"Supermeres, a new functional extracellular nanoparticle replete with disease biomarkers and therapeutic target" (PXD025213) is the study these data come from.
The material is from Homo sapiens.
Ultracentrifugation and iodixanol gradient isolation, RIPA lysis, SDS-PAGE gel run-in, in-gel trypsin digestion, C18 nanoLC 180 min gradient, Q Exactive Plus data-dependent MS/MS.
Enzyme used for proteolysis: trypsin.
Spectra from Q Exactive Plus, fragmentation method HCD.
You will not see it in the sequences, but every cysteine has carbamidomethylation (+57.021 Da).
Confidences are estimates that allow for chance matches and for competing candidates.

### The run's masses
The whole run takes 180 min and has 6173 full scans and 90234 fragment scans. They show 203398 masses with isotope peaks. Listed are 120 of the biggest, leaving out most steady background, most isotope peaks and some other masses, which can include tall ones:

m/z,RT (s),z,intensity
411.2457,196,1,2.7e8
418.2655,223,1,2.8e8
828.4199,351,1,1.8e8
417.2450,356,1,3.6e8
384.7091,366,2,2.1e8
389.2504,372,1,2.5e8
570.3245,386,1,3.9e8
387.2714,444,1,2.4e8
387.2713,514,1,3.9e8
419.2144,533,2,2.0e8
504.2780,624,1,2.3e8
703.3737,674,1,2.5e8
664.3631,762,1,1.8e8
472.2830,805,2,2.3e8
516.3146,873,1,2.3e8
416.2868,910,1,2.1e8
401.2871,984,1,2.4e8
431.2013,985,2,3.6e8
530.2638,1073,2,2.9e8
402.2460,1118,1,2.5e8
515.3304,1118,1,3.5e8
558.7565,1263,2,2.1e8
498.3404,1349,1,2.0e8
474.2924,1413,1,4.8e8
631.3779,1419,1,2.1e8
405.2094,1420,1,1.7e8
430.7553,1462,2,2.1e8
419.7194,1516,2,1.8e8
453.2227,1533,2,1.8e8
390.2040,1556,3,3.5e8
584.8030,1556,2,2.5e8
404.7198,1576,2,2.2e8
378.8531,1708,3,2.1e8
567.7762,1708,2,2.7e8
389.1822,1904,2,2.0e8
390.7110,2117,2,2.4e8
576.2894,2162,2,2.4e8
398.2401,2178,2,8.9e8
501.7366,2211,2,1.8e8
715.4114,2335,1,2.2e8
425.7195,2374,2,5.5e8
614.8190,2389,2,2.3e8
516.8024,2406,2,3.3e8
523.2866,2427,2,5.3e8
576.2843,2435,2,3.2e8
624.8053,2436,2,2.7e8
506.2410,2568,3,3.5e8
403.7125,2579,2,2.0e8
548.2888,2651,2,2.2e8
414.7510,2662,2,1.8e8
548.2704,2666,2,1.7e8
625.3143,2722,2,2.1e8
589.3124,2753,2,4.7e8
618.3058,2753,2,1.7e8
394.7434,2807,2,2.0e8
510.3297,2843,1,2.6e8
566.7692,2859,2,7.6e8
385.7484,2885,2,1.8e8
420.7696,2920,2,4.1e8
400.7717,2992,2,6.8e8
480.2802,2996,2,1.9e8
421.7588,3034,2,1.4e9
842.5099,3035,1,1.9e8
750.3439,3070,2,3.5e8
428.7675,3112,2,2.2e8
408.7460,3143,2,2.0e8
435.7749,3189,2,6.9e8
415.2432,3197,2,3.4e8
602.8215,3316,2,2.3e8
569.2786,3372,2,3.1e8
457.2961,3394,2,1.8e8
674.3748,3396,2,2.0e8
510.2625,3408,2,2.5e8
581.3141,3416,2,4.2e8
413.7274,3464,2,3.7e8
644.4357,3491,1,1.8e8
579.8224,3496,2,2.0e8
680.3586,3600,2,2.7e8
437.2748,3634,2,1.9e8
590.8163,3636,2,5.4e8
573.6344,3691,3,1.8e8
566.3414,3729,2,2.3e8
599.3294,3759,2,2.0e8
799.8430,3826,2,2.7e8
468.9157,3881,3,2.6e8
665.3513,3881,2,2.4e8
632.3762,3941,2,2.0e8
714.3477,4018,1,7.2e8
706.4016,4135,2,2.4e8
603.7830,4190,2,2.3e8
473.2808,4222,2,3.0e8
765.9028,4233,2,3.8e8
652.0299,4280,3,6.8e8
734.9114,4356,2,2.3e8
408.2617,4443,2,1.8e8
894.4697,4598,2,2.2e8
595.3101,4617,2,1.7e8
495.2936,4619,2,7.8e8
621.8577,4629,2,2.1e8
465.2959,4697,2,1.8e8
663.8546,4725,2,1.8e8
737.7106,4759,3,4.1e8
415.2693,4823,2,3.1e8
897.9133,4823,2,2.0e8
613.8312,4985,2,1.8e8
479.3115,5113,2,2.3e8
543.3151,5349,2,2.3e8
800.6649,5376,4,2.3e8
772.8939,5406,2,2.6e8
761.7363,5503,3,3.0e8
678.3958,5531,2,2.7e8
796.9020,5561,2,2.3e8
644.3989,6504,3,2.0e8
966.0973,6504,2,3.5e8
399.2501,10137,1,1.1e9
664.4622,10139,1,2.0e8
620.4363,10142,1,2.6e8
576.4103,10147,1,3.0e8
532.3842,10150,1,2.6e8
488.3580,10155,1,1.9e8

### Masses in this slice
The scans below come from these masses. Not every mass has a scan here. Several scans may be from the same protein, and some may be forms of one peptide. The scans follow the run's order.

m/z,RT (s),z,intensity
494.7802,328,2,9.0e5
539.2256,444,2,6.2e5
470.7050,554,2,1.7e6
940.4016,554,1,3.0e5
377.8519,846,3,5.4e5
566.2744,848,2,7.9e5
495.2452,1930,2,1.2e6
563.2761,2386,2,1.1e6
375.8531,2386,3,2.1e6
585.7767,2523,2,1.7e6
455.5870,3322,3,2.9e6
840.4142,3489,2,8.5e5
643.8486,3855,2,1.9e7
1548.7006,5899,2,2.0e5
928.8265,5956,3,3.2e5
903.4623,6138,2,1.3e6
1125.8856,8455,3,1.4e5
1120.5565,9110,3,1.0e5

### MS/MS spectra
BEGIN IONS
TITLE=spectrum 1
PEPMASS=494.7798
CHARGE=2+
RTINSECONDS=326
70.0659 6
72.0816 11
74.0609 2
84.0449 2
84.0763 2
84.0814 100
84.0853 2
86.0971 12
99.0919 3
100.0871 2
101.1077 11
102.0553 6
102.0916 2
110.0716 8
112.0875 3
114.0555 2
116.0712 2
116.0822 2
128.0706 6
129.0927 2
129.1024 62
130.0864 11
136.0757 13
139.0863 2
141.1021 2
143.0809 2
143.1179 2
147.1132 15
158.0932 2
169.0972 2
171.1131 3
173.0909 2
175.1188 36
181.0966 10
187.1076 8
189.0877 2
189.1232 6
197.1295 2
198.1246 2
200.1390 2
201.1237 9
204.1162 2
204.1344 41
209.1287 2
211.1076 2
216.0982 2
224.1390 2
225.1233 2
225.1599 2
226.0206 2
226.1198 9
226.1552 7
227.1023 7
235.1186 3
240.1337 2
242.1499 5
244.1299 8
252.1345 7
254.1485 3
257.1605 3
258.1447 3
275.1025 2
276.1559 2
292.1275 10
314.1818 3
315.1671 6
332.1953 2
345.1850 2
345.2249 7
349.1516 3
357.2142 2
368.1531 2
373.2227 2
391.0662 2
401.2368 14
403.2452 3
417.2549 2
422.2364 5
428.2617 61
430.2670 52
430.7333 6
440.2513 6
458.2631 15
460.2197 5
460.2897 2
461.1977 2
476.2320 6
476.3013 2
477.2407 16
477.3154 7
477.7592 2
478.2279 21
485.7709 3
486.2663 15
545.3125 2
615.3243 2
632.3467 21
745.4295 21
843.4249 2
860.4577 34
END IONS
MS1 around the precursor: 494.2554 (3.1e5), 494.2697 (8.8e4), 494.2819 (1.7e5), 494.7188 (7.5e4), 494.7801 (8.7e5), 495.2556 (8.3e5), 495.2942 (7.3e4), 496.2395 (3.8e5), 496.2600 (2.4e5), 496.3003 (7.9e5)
Fragment matches: 175.1188 is y1; 417.2549 is y3; 545.3125 is y4; 632.3467 is y5; 745.4295 is y6; 373.2227 is y6^2; 860.4577 is y7; 430.7333 is y7^2; 244.1299 is b2; 357.2142 is b3; 158.0932 is y1-17; 615.3243 is y5-17; 843.4249 is y7-17; 226.1198 is b2-18; 227.1023 is b2-17; 101.1077 is a1; 485.7709 is precursor-18^2; 486.2663 is precursor-17^2; 84.0449 is immonium Q-17; 84.0814 is immonium K-17; 86.0971 is immonium L/I; 112.0875 is immonium R-17
Call: KDISQNKR (99%)
Protein: Heat shock 70 kDa protein 1A (HSPA1A, P0DMV8) (or a close relative)

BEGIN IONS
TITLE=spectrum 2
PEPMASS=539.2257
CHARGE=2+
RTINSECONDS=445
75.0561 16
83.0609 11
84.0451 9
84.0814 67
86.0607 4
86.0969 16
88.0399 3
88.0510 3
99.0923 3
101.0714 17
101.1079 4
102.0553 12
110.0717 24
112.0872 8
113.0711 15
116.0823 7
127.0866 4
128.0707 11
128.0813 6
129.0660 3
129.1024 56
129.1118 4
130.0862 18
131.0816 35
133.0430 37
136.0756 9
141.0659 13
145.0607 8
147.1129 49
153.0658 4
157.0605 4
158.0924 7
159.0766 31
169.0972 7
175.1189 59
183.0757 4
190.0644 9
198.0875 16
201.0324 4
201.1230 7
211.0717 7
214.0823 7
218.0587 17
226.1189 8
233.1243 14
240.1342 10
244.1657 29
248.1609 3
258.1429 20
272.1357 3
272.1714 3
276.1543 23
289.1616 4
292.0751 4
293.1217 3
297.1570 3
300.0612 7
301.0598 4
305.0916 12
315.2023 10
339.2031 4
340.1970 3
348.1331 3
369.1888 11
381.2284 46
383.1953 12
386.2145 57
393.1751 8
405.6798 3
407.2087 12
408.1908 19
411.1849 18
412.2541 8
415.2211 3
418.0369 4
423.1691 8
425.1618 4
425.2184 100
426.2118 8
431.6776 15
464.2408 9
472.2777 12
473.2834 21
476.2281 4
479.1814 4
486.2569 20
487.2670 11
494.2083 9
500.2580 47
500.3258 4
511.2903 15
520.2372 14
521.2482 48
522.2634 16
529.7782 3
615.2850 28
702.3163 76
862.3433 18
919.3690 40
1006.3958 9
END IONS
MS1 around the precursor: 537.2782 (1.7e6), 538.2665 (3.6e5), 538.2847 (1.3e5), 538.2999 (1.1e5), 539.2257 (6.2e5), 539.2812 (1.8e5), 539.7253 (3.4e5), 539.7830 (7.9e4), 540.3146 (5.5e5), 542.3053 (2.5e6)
Fragment matches: 175.1189 is y1; 289.1616 is y2; 386.2145 is y3; 500.2580 is y4; 615.2850 is y5; 702.3163 is y6; 862.3433 is y7; 431.6776 is y7^2; 919.3690 is y8; 1006.3958 is y9; 159.0766 is b2; 158.0924 is y1-17; 272.1357 is y2-17; 369.1888 is y3-17; 141.0659 is b2-18; 198.0875 is b3-18; 131.0816 is a2; 305.0916 is internal SGC; 88.0399 is immonium D; 112.0872 is immonium R-17; 129.1118 is immonium R; 133.0430 is immonium C(cam)
Call: ASGCSDNPNR (99%)
Protein: Proprotein convertase subtilisin/kexin type 5 (PCSK5, Q92824)

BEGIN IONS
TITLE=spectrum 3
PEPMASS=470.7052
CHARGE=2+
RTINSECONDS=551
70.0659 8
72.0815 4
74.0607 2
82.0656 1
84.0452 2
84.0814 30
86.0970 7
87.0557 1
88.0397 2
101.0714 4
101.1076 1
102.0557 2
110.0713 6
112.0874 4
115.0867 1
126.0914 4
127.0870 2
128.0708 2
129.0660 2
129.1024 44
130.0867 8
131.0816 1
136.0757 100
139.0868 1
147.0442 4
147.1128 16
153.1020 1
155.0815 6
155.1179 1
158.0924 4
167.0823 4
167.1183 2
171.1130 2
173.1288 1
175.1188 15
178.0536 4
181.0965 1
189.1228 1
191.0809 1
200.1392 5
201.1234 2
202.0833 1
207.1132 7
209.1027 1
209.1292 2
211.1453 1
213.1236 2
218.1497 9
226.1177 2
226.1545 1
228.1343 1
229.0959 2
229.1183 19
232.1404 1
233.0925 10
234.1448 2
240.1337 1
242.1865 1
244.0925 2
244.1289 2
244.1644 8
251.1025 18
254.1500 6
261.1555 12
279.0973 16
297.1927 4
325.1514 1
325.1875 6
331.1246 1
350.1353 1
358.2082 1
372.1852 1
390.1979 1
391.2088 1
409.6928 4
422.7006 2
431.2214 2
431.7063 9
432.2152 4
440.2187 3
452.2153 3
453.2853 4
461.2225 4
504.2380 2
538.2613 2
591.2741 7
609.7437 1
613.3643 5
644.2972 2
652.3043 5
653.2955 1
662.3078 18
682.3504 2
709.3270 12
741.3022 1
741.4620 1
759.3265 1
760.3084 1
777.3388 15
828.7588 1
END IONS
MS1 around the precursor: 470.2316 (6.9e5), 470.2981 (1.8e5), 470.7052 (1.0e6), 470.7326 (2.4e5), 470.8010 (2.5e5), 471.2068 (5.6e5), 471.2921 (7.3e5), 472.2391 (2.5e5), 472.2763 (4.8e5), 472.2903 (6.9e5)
Fragment matches: 147.1128 is y1; 261.1555 is y2; 390.1979 is y3; 504.2380 is y4; 591.2741 is y5; 662.3078 is y6; 777.3388 is y7; 279.0973 is b2; 350.1353 is b3; 129.1024 is y1-18; 130.0867 is y1-17; 244.1289 is y2-17; 372.1852 is y3-18; 644.2972 is y6-18; 759.3265 is y7-18; 760.3084 is y7-17; 251.1025 is a2; 331.1246 is internal SNE; 84.0452 is immonium E-18; 84.0814 is immonium K-17; 87.0557 is immonium N; 88.0397 is immonium D; 101.1076 is immonium K; 102.0557 is immonium E; 136.0757 is immonium Y
Call: YDASNENK (99%)
Protein: Proprotein convertase subtilisin/kexin type 5 (PCSK5, Q92824) (or a close relative)

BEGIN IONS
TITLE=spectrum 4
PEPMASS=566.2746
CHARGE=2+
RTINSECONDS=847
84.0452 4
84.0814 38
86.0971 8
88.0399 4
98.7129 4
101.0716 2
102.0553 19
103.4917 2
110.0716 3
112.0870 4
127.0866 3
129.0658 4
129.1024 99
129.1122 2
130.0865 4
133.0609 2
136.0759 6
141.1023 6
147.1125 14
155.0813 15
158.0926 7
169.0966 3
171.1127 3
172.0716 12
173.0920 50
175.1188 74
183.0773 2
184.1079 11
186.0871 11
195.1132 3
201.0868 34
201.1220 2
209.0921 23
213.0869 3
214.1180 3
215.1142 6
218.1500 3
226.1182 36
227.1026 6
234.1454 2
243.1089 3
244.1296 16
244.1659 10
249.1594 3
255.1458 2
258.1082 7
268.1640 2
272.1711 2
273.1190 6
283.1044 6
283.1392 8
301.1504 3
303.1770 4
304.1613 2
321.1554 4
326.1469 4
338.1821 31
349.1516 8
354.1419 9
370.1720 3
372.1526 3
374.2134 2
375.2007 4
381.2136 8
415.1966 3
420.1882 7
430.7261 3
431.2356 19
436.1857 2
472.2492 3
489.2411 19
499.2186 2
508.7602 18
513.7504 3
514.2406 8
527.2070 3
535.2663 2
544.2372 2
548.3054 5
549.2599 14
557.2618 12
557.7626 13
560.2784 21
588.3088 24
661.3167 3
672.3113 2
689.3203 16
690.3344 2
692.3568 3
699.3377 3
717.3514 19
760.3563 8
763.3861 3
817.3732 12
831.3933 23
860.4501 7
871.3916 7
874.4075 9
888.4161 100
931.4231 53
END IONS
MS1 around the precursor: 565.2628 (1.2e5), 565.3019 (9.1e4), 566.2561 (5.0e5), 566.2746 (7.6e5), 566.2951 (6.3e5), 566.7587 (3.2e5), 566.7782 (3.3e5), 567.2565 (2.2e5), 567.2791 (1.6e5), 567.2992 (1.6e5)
Fragment matches: 175.1188 is y1; 304.1613 is y2; 375.2007 is y3; 489.2411 is y4; 588.3088 is y5; 717.3514 is y6; 831.3933 is y7; 888.4161 is y8; 508.7602 is y9^2; 244.1296 is b2; 301.1504 is b3; 415.1966 is b4; 544.2372 is b5; 158.0926 is y1-17; 699.3377 is y6-18; 871.3916 is y8-17; 226.1182 is b2-18; 227.1026 is b2-17; 283.1392 is b3-18; 527.2070 is b5-17; 370.1720 is b7-18^2; 88.0399 is a1; 557.2618 is precursor-18^2; 557.7626 is precursor-17^2; 84.0452 is immonium E-18; 84.0814 is immonium K-17; 102.0553 is immonium E; 112.0870 is immonium R-17; 129.1122 is immonium R
Call: DKGNEVNAER (99%)
Protein: Beta-1,4-galactosyltransferase 4 (B4GALT4, O60513)
Likely also present: AEGGGAEEGAGAR [z=2] - 201.0868 is b2; 258.1082 is b3; 303.1770 is y3; 372.1526 is b5; 374.2134 is y4; 431.2356 is y5; 560.2784 is y6; 689.3203 is y7; 760.3563 is y8; 931.4231 is y11

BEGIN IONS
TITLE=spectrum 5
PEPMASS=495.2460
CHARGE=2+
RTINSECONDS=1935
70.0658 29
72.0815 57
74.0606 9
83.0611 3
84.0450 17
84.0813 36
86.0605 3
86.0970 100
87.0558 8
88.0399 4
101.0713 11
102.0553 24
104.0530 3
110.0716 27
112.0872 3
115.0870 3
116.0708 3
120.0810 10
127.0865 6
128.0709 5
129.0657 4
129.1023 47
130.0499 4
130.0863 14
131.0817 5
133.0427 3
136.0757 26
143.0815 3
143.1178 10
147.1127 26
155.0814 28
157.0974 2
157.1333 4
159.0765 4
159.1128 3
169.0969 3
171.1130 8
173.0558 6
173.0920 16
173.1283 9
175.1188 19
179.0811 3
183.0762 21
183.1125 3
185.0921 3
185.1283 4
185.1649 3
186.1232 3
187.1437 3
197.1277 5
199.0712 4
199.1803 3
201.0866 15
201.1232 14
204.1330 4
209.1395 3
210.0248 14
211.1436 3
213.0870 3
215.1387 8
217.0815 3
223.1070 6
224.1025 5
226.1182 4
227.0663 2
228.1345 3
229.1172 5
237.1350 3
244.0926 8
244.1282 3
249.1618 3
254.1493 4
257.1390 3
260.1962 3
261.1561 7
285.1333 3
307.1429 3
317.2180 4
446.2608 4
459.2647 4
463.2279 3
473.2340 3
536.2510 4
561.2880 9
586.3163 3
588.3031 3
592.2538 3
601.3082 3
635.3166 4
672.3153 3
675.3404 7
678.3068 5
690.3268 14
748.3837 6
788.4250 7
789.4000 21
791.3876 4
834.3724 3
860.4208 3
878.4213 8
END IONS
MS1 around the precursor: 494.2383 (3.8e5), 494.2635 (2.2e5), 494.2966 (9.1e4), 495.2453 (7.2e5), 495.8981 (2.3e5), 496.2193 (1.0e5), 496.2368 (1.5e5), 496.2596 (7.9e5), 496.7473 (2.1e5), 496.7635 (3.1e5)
Fragment matches: 147.1127 is y1; 260.1962 is y2; 317.2180 is y3; 446.2608 is y4; 561.2880 is y5; 690.3268 is y6; 789.4000 is y7; 130.0499 is b1; 201.0866 is b2; 129.1023 is y1-18; 130.0863 is y1-17; 672.3153 is y6-18; 183.0762 is b2-18; 102.0553 is a1; 173.0920 is a2; 72.0815 is immonium V; 84.0450 is immonium E-18; 84.0813 is immonium K-17; 86.0970 is immonium L/I; 88.0399 is immonium D
Call: [Acetyl]-SAVEDEGLK (85%)
Protein: Heat shock 70 kDa protein 1A (HSPA1A, P0DMV8)

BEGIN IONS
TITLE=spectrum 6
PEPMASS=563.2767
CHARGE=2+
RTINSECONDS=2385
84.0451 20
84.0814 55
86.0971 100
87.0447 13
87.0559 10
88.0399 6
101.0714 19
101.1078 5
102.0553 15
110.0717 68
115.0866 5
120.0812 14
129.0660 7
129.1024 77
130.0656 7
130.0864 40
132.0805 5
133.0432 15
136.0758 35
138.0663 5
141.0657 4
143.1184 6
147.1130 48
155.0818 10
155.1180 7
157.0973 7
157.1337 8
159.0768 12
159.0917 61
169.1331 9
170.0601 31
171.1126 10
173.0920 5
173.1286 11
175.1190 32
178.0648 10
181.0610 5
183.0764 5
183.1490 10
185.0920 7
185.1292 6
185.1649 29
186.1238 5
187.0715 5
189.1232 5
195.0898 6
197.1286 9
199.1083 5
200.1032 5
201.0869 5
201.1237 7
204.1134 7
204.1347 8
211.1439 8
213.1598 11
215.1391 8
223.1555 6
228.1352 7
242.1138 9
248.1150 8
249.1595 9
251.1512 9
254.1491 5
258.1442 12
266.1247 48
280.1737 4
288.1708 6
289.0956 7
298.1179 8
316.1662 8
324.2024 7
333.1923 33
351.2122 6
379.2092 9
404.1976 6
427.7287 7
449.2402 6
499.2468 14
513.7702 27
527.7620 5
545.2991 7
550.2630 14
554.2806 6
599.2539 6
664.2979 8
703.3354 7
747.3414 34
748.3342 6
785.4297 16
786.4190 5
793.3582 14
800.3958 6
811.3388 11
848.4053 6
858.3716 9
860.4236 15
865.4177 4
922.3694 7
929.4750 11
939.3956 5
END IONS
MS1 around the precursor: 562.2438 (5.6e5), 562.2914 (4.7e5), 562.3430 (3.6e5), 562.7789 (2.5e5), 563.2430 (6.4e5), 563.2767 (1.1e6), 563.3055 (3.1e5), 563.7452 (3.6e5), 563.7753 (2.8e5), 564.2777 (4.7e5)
Fragment matches: 147.1130 is y1; 333.1923 is y2; 747.3414 is y6; 860.4236 is y7; 499.2468 is y8^2; 527.7620 is y9^2; 129.0660 is b2; 266.1247 is b3; 379.2092 is b4; 793.3582 is b8; 129.1024 is y1-18; 130.0864 is y1-17; 316.1662 is y2-17; 248.1150 is b3-18; 101.0714 is a2; 351.2122 is a4; 84.0814 is immonium K-17; 86.0971 is immonium L/I; 87.0559 is immonium N; 88.0399 is immonium D; 101.1078 is immonium K; 110.0717 is immonium H; 159.0917 is immonium W
Call: AGHLNANDWK (99%)
Protein: Proprotein convertase subtilisin/kexin type 5 (PCSK5, Q92824)

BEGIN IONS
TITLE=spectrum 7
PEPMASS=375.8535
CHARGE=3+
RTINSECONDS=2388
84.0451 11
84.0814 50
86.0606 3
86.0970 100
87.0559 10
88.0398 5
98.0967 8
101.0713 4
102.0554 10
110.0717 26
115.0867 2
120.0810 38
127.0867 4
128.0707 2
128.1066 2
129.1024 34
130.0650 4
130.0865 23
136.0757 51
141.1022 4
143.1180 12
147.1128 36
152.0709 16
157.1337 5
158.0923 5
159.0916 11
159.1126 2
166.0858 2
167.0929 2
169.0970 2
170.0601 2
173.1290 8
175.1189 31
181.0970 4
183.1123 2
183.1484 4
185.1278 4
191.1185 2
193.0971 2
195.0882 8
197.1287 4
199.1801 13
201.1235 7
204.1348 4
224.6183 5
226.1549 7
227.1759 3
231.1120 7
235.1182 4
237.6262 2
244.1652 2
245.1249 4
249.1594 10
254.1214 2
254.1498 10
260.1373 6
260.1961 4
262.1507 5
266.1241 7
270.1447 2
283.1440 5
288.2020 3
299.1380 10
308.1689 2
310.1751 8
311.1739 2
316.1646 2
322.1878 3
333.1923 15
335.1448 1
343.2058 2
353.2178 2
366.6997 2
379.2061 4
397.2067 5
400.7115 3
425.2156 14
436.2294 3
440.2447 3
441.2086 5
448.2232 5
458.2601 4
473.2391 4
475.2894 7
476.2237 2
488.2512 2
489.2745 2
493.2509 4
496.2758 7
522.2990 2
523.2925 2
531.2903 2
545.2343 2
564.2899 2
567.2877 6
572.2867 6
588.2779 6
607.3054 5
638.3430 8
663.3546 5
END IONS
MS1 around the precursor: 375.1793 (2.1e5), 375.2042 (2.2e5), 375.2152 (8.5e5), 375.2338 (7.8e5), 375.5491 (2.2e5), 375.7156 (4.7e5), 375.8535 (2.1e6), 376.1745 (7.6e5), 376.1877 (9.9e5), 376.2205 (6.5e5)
The same neutral mass as scan 6, at another charge and at about the same time. Shared peaks include that scan's b3, b4, y1 and y2.
Fragment matches: 147.1128 is y1; 333.1923 is y2; 448.2232 is y3; 266.1241 is b3; 379.2061 is b4; 493.2509 is b5; 564.2899 is b6; 129.1024 is y1-18; 130.0865 is y1-17; 316.1646 is y2-17; 545.2343 is y4-17; 476.2237 is b5-17; 101.0713 is a2; 308.1689 is internal GHL; 436.2294 is internal HLNA; 84.0814 is immonium K-17; 86.0970 is immonium L/I; 87.0559 is immonium N; 88.0398 is immonium D; 110.0717 is immonium H; 159.0916 is immonium W
Call: AGHLNANDWK (99%)
Protein: Proprotein convertase subtilisin/kexin type 5 (PCSK5, Q92824)

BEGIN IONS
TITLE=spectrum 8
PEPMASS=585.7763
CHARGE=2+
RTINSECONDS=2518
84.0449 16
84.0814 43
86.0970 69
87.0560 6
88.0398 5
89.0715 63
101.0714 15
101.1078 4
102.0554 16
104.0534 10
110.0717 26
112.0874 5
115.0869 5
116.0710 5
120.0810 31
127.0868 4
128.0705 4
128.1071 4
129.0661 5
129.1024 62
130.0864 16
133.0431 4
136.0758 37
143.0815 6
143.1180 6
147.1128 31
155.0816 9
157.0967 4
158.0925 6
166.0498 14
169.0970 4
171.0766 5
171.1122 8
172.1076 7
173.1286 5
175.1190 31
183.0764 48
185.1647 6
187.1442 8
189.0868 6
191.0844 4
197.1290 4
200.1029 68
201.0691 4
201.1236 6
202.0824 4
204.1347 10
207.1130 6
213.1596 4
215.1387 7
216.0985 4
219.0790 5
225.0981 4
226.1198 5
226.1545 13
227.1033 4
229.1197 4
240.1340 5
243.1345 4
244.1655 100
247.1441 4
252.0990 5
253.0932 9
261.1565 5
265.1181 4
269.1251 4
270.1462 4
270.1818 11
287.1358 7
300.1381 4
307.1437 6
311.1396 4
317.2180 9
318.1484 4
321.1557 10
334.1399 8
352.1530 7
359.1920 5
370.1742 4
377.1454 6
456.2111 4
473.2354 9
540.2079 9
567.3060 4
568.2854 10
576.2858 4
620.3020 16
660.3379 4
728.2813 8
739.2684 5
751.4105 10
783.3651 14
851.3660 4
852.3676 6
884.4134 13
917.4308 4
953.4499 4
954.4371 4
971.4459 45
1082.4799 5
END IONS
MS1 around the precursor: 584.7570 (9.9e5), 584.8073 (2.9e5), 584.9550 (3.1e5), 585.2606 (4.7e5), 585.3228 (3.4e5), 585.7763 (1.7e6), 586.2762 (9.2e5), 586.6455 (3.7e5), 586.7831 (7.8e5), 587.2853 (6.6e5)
Fragment matches: 147.1128 is y1; 244.1655 is y2; 359.1920 is y3; 473.2354 is y4; 620.3020 is y5; 783.3651 is y6; 884.4134 is y7; 971.4459 is y8; 200.1029 is b2; 287.1358 is b3; 129.1024 is y1-18; 130.0864 is y1-17; 226.1545 is y2-18; 456.2111 is y4-17; 1082.4799 is y9-17; 183.0764 is b2-17; 269.1251 is b3-18; 370.1742 is b4-18; 172.1076 is a2; 334.1399 is internal STY-18; 352.1530 is internal STY; 377.1454 is internal FND; 540.2079 is internal YFND; 84.0449 is immonium Q-17; 84.0814 is immonium K-17; 87.0560 is immonium N; 88.0398 is immonium D; 101.0714 is immonium Q; 101.1078 is immonium K; 120.0810 is immonium F; 136.0758 is immonium Y
Call: AQSTYFNDPK (99%)
Protein: Proprotein convertase subtilisin/kexin type 5 (PCSK5, Q92824)

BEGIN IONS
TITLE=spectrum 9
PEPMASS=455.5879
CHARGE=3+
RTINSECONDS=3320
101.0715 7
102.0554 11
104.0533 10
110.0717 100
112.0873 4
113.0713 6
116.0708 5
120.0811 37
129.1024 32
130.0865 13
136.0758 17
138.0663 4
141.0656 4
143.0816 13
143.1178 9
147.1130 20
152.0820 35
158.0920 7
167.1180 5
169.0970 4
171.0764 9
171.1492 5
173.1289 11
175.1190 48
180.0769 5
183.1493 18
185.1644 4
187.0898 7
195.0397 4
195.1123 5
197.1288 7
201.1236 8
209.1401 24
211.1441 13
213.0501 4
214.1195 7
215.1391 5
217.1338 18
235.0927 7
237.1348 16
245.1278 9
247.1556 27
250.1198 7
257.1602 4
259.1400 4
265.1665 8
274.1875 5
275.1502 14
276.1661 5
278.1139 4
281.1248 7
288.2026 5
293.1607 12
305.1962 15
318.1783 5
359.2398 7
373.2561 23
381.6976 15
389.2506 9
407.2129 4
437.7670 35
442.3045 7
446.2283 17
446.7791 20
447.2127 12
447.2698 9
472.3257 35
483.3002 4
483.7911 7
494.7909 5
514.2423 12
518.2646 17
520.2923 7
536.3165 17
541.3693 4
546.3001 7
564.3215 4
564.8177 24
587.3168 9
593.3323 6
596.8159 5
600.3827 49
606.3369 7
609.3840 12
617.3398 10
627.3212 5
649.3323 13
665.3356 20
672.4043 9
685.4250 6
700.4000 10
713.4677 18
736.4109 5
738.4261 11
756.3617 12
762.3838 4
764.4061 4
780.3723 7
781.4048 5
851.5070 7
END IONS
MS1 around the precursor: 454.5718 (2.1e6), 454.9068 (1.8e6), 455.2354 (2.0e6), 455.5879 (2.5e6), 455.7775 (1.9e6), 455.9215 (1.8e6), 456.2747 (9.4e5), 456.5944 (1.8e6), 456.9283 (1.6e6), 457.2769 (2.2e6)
Fragment matches: 175.1190 is y1; 274.1875 is y2; 373.2561 is y3; 472.3257 is y4; 609.3840 is y5; 305.1962 is y5^2; 738.4261 is y6; 851.5070 is y7; 564.8177 is y9^2; 237.1348 is b2; 514.2423 is b4; 627.3212 is b5; 756.3617 is b6; 447.2127 is b7^2; 158.0920 is y1-17; 257.1602 is y2-17; 209.1401 is a2; 102.0554 is immonium E; 110.0717 is immonium H; 112.0873 is immonium R-17; 136.0758 is immonium Y
Call: HVNYLEHVVVR (99%)
Protein: Proprotein convertase subtilisin/kexin type 5 (PCSK5, Q92824)

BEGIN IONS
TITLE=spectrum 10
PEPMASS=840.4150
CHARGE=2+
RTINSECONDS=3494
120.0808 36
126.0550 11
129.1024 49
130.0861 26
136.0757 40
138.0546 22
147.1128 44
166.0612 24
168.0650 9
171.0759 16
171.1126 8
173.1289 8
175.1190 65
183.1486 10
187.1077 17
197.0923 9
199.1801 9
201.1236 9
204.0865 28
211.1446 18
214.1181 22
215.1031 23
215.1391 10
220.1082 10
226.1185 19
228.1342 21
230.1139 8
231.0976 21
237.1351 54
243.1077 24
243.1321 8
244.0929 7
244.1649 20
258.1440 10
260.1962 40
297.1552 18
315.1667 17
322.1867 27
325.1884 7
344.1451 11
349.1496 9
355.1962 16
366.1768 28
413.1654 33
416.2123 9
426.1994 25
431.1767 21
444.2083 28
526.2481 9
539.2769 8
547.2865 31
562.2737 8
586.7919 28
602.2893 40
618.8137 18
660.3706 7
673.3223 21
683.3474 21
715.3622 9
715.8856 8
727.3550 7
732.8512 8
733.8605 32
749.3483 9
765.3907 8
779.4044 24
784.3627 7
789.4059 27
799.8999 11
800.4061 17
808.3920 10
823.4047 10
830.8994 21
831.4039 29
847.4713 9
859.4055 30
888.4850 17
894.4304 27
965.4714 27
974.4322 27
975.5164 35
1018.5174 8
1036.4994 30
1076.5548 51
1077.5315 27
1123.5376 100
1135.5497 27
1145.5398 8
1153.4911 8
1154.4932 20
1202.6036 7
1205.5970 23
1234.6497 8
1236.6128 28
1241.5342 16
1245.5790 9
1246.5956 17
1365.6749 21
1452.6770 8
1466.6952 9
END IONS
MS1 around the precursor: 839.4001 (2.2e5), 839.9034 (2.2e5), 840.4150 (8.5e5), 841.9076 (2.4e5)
Fragment matches: 175.1190 is y1; 322.1867 is y2; 779.4044 is y6; 894.4304 is y7; 965.4714 is y8; 1036.4994 is y9; 1123.5376 is y10; 562.2737 is y10^2; 1236.6128 is y11; 618.8137 is y11^2; 1365.6749 is y12; 733.8605 is y13^2; 214.1181 is b3; 315.1667 is b4; 444.2083 is b5; 715.3622 is b8; 297.1552 is b4-18; 426.1994 is b5-18; 539.2769 is b6-18; 416.2123 is a5; 831.4039 is precursor-18^2; 230.1139 is internal SAA; 258.1440 is internal GVT; 120.0808 is immonium F
Call: GGVTEISAADKAEEFR (99%)
Protein: Xaa-Pro aminopeptidase 1 (XPNPEP1, Q9NQW7)
Likely also present: FSNQETSVEIGESVR [z=2] - 349.1496 is b3; 547.2865 is y5; 660.3706 is y6; 789.4059 is y7; 975.5164 is y9; 1076.5548 is y10; 1205.5970 is y11

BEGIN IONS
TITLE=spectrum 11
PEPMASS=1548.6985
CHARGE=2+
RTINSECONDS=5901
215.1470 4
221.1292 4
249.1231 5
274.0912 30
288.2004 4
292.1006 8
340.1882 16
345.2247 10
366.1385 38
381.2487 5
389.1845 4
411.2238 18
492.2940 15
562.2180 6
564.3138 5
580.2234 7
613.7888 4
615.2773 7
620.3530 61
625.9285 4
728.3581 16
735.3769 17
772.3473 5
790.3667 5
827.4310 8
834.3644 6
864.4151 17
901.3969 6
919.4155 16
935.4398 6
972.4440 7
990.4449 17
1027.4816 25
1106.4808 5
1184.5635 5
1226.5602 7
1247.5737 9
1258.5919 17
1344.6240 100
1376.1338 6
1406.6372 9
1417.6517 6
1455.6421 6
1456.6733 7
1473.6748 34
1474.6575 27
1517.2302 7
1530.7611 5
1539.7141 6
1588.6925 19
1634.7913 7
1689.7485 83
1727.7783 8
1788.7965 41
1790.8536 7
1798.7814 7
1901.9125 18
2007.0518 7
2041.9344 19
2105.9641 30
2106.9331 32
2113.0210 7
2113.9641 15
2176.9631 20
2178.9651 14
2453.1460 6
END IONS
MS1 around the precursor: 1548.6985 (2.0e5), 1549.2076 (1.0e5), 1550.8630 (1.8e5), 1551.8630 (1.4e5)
Fragment matches: 288.2004 is y2; 345.2247 is y3; 492.2940 is y4; 620.3530 is y6; 735.3769 is y7; 864.4151 is y8; 1027.4816 is y9; 1247.5737 is y11; 1344.6240 is y12; 1473.6748 is y13; 1588.6925 is y14; 1689.7485 is y15; 1788.7965 is y16; 1901.9125 is y17; 2105.9641 is y19; 2176.9631 is y20; 1258.5919 is y23^2; 249.1231 is b2; 580.2234 is b5; 790.3667 is b7; 919.4155 is b8; 990.4449 is b9; 1406.6372 is b13; 1455.6421 is y13-18; 562.2180 is b5-18; 772.3473 is b7-18; 901.3969 is b8-18; 972.4440 is b9-18; 221.1292 is a2; 340.1882 is internal EPL; 389.1845 is internal AGM[Oxidation]I; 411.2238 is internal PLEA; 615.2773 is internal PLEAGM[Oxidation]
Call: TFSDEPLEAGM[Oxidation]IVTDEPGYYEDGAFGIR picked at isotope +1 (99%)
Protein: Xaa-Pro aminopeptidase 1 (XPNPEP1, Q9NQW7)

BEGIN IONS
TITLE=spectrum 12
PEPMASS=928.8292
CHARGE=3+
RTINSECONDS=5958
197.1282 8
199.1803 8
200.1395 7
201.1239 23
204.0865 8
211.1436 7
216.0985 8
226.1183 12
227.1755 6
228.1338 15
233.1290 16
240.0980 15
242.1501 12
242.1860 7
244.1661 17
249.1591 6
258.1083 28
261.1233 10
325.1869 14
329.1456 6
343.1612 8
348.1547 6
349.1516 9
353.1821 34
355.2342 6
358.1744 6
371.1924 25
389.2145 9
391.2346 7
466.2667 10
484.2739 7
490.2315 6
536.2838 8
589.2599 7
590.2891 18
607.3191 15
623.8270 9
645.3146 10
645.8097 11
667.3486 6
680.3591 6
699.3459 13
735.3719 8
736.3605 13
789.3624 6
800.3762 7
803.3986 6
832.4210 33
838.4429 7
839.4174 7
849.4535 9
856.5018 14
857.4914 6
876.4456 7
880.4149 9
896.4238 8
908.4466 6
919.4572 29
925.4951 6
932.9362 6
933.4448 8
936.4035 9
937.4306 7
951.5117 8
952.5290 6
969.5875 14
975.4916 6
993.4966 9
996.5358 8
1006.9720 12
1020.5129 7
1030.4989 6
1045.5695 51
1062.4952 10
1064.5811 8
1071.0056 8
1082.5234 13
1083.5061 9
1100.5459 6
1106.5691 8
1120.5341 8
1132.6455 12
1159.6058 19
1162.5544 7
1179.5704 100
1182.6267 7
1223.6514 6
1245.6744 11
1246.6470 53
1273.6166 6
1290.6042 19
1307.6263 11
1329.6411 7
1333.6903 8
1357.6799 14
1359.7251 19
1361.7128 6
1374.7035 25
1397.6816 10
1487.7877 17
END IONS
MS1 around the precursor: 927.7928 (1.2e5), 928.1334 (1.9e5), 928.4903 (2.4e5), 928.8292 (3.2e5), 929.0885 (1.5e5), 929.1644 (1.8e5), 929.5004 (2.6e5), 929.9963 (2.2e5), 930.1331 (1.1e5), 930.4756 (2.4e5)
Fragment matches: 244.1661 is y2; 391.2346 is y3; 735.3719 is y6; 832.4210 is y7; 919.4572 is y8; 1082.5234 is y9; 1179.5704 is y10; 590.2891 is y10^2; 1307.6263 is y11; 242.1860 is b2; 856.5018 is b7; 969.5875 is b8; 1132.6455 is b9; 1162.5544 is y10-17; 1290.6042 is y11-17; 645.3146 is y11-18^2; 645.8097 is y11-17^2; 1359.7251 is b12-18; 680.3591 is b12-18^2; 325.1869 is internal VQP; 348.1547 is internal PYS; 589.2599 is internal PTNEF
Call: LKEWSLVLYGTSVQPYSPTNEFPK picked at isotope +1 (99%)
Protein: Proprotein convertase subtilisin/kexin type 5 (PCSK5, Q92824)

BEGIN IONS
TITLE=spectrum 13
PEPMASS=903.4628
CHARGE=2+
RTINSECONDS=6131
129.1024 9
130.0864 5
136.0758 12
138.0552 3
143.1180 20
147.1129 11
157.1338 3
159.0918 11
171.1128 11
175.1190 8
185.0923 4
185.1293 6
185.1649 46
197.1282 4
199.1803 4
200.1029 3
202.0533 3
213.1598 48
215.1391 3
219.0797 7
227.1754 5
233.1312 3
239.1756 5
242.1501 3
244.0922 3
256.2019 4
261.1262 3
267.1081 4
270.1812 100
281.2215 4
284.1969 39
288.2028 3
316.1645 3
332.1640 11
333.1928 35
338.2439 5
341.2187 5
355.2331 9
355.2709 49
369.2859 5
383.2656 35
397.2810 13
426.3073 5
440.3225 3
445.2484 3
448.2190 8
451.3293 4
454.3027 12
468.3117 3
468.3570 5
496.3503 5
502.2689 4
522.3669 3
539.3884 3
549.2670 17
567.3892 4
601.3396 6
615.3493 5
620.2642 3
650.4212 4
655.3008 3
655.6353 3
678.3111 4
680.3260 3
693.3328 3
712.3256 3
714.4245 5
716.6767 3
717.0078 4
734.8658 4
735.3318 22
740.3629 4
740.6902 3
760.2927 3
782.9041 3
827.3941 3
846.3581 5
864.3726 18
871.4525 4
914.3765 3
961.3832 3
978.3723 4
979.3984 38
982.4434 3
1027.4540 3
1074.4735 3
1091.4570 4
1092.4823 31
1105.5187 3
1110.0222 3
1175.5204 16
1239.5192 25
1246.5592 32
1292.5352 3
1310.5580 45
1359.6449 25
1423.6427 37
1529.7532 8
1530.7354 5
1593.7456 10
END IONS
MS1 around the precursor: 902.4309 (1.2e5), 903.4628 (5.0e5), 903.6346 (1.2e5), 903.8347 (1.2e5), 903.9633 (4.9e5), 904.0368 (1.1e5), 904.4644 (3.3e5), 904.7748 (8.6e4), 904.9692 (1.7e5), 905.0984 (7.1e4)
Fragment matches: 147.1129 is y1; 333.1928 is y2; 448.2190 is y3; 549.2670 is y4; 678.3111 is y5; 735.3318 is y6; 864.3726 is y7; 979.3984 is y8; 1092.4823 is y9; 1239.5192 is y10; 620.2642 is y10^2; 1310.5580 is y11; 1423.6427 is y12; 712.3256 is y12^2; 1593.7456 is y14; 213.1598 is b2; 270.1812 is b3; 383.2656 is b4; 496.3503 is b5; 567.3892 is b6; 714.4245 is b7; 129.1024 is y1-18; 130.0864 is y1-17; 316.1645 is y2-17; 846.3581 is y7-18; 961.3832 is y8-18; 1074.4735 is y9-18; 1175.5204 is y10-64; 1246.5592 is y11-64; 1359.6449 is y12-64; 680.3260 is y12-64^2; 1529.7532 is y14-64; 650.4212 is b7-64; 185.1649 is a2; 355.2709 is a4; 468.3570 is a5; 539.3884 is a6; 871.4525 is precursor-64^2; 143.1180 is internal LG-28; 157.1338 is internal LA-28; 171.1128 is internal LG; 185.1293 is internal LA; 199.1803 is internal IL-28; 219.0797 is internal AM[Oxidation]; 227.1754 is internal IL; 233.1312 is internal M[Oxidation]I-28; 261.1262 is internal M[Oxidation]I; 284.1969 is internal LGI; 332.1640 is internal LAM[Oxidation]; 355.2331 is internal GILA; 397.2810 is internal LGIL; 445.2484 is internal ILAM[Oxidation]; 159.0918 is immonium W
Call: VLGILAM[Oxidation]IDEGETDWK (99%)
Protein: Inorganic pyrophosphatase (PPA1, Q15181)

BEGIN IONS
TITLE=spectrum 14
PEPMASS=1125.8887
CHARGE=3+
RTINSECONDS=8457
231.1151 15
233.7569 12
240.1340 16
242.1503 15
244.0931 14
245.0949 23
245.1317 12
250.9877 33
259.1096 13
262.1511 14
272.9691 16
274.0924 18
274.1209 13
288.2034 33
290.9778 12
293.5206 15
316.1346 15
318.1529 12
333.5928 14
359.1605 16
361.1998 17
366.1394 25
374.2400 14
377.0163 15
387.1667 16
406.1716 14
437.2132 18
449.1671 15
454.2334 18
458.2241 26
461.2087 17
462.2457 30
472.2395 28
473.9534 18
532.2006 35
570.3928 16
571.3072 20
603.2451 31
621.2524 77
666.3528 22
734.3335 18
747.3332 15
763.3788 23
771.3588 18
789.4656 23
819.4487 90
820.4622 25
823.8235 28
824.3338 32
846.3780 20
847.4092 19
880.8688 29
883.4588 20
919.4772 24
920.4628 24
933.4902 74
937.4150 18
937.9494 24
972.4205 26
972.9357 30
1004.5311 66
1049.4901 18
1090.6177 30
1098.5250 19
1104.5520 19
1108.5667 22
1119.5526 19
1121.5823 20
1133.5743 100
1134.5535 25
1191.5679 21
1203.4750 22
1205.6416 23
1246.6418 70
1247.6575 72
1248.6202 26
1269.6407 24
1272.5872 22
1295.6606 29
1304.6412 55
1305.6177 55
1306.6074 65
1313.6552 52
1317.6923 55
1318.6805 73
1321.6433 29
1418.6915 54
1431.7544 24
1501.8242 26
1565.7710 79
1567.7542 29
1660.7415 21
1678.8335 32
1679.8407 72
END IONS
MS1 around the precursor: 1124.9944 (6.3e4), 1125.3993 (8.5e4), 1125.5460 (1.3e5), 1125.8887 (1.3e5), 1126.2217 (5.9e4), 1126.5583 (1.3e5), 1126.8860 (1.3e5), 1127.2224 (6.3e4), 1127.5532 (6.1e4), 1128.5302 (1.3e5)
Fragment matches: 361.1998 is y2; 462.2457 is y3; 819.4487 is y6; 933.4902 is y7; 1004.5311 is y8; 1133.5743 is y9; 1246.6418 is y10; 1317.6923 is y11; 1501.8242 is y13; 1203.4750 is b12; 823.8235 is b17^2; 972.4205 is b20^2; 1119.5526 is precursor-17^3; 242.1503 is internal AGI; 316.1346 is internal APM[Oxidation]; 387.1667 is internal APM[Oxidation]A
Call: CTDNHTGTSASAPM[Oxidation]AAGIIALALEANPFLTWR picked at isotope +2 (85%)
Protein: Proprotein convertase subtilisin/kexin type 5 (PCSK5, Q92824)

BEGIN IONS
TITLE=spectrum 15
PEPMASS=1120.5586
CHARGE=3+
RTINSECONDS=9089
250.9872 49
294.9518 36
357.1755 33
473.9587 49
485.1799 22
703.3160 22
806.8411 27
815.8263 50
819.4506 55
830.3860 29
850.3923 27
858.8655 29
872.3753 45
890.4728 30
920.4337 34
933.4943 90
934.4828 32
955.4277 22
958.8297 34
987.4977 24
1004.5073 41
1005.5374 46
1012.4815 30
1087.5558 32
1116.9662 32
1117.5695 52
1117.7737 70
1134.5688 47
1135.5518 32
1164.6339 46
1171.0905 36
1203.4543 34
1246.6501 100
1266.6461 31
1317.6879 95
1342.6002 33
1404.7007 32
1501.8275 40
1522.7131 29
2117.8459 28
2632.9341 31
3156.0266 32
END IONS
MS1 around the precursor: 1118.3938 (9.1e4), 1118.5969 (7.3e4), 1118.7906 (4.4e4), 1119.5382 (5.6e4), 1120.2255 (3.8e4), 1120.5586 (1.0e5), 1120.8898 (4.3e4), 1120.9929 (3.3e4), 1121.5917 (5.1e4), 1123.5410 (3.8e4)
Fragment matches: 819.4506 is y6; 933.4943 is y7; 1246.6501 is y10; 1317.6879 is y11; 1501.8275 is y13; 1203.4543 is b12; 815.8263 is b17^2; 872.3753 is b18^2; 987.4977 is y8-17; 806.8411 is b17-18^2; 955.4277 is b20-18^2; 1012.4815 is b21-17^2
Call: CTDNHTGTSASAPMAAGIIALALEANPFLTWR picked at isotope +2 (90%)
Protein: Proprotein convertase subtilisin/kexin type 5 (PCSK5, Q92824)

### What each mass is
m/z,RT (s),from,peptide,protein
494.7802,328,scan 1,KDISQNKR,HSPA1A (or a close relative)
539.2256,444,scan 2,ASGCSDNPNR,PCSK5
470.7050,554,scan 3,YDASNENK,PCSK5 (or a close relative)
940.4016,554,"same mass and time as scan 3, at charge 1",YDASNENK,PCSK5 (or a close relative)
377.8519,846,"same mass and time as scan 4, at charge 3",DKGNEVNAER,B4GALT4
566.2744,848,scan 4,DKGNEVNAER,B4GALT4
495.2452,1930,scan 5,[Acetyl]-SAVEDEGLK,HSPA1A
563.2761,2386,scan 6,AGHLNANDWK,PCSK5
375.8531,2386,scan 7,AGHLNANDWK,PCSK5
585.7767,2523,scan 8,AQSTYFNDPK,PCSK5
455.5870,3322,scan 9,HVNYLEHVVVR,PCSK5
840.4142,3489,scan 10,GGVTEISAADKAEEFR,XPNPEP1
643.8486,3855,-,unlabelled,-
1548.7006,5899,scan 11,TFSDEPLEAGM[Oxidation]IVTDEPGYYEDGAFGIR picked at isotope +1,XPNPEP1
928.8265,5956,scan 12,LKEWSLVLYGTSVQPYSPTNEFPK picked at isotope +1,PCSK5
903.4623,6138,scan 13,VLGILAM[Oxidation]IDEGETDWK,PPA1
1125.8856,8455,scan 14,CTDNHTGTSASAPM[Oxidation]AAGIIALALEANPFLTWR picked at isotope +2,PCSK5
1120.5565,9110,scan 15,CTDNHTGTSASAPMAAGIIALALEANPFLTWR picked at isotope +2,PCSK5

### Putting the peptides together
- Scans 1 and 5: 2 peptides of Heat shock 70 kDa protein 1A (HSPA1A, P0DMV8). These scans cover residues 251-258 and 551-559 of its 641 residues. 1 of the peptides could also come from a close relative.
- Scans 2, 3, 6, 7, 8, 9, 12, 14 and 15: 7 peptides of Proprotein convertase subtilisin/kexin type 5 (PCSK5, Q92824). These scans cover residues 121-130, 204-211, 378-409, 421-430, 491-511 and 588-611 of its 1860 residues. 1 of the peptides could also come from a close relative.
- Scans 10 and 11: 2 peptides of Xaa-Pro aminopeptidase 1 (XPNPEP1, Q9NQW7). These scans cover residues 355-370 and 508-535 of its 623 residues.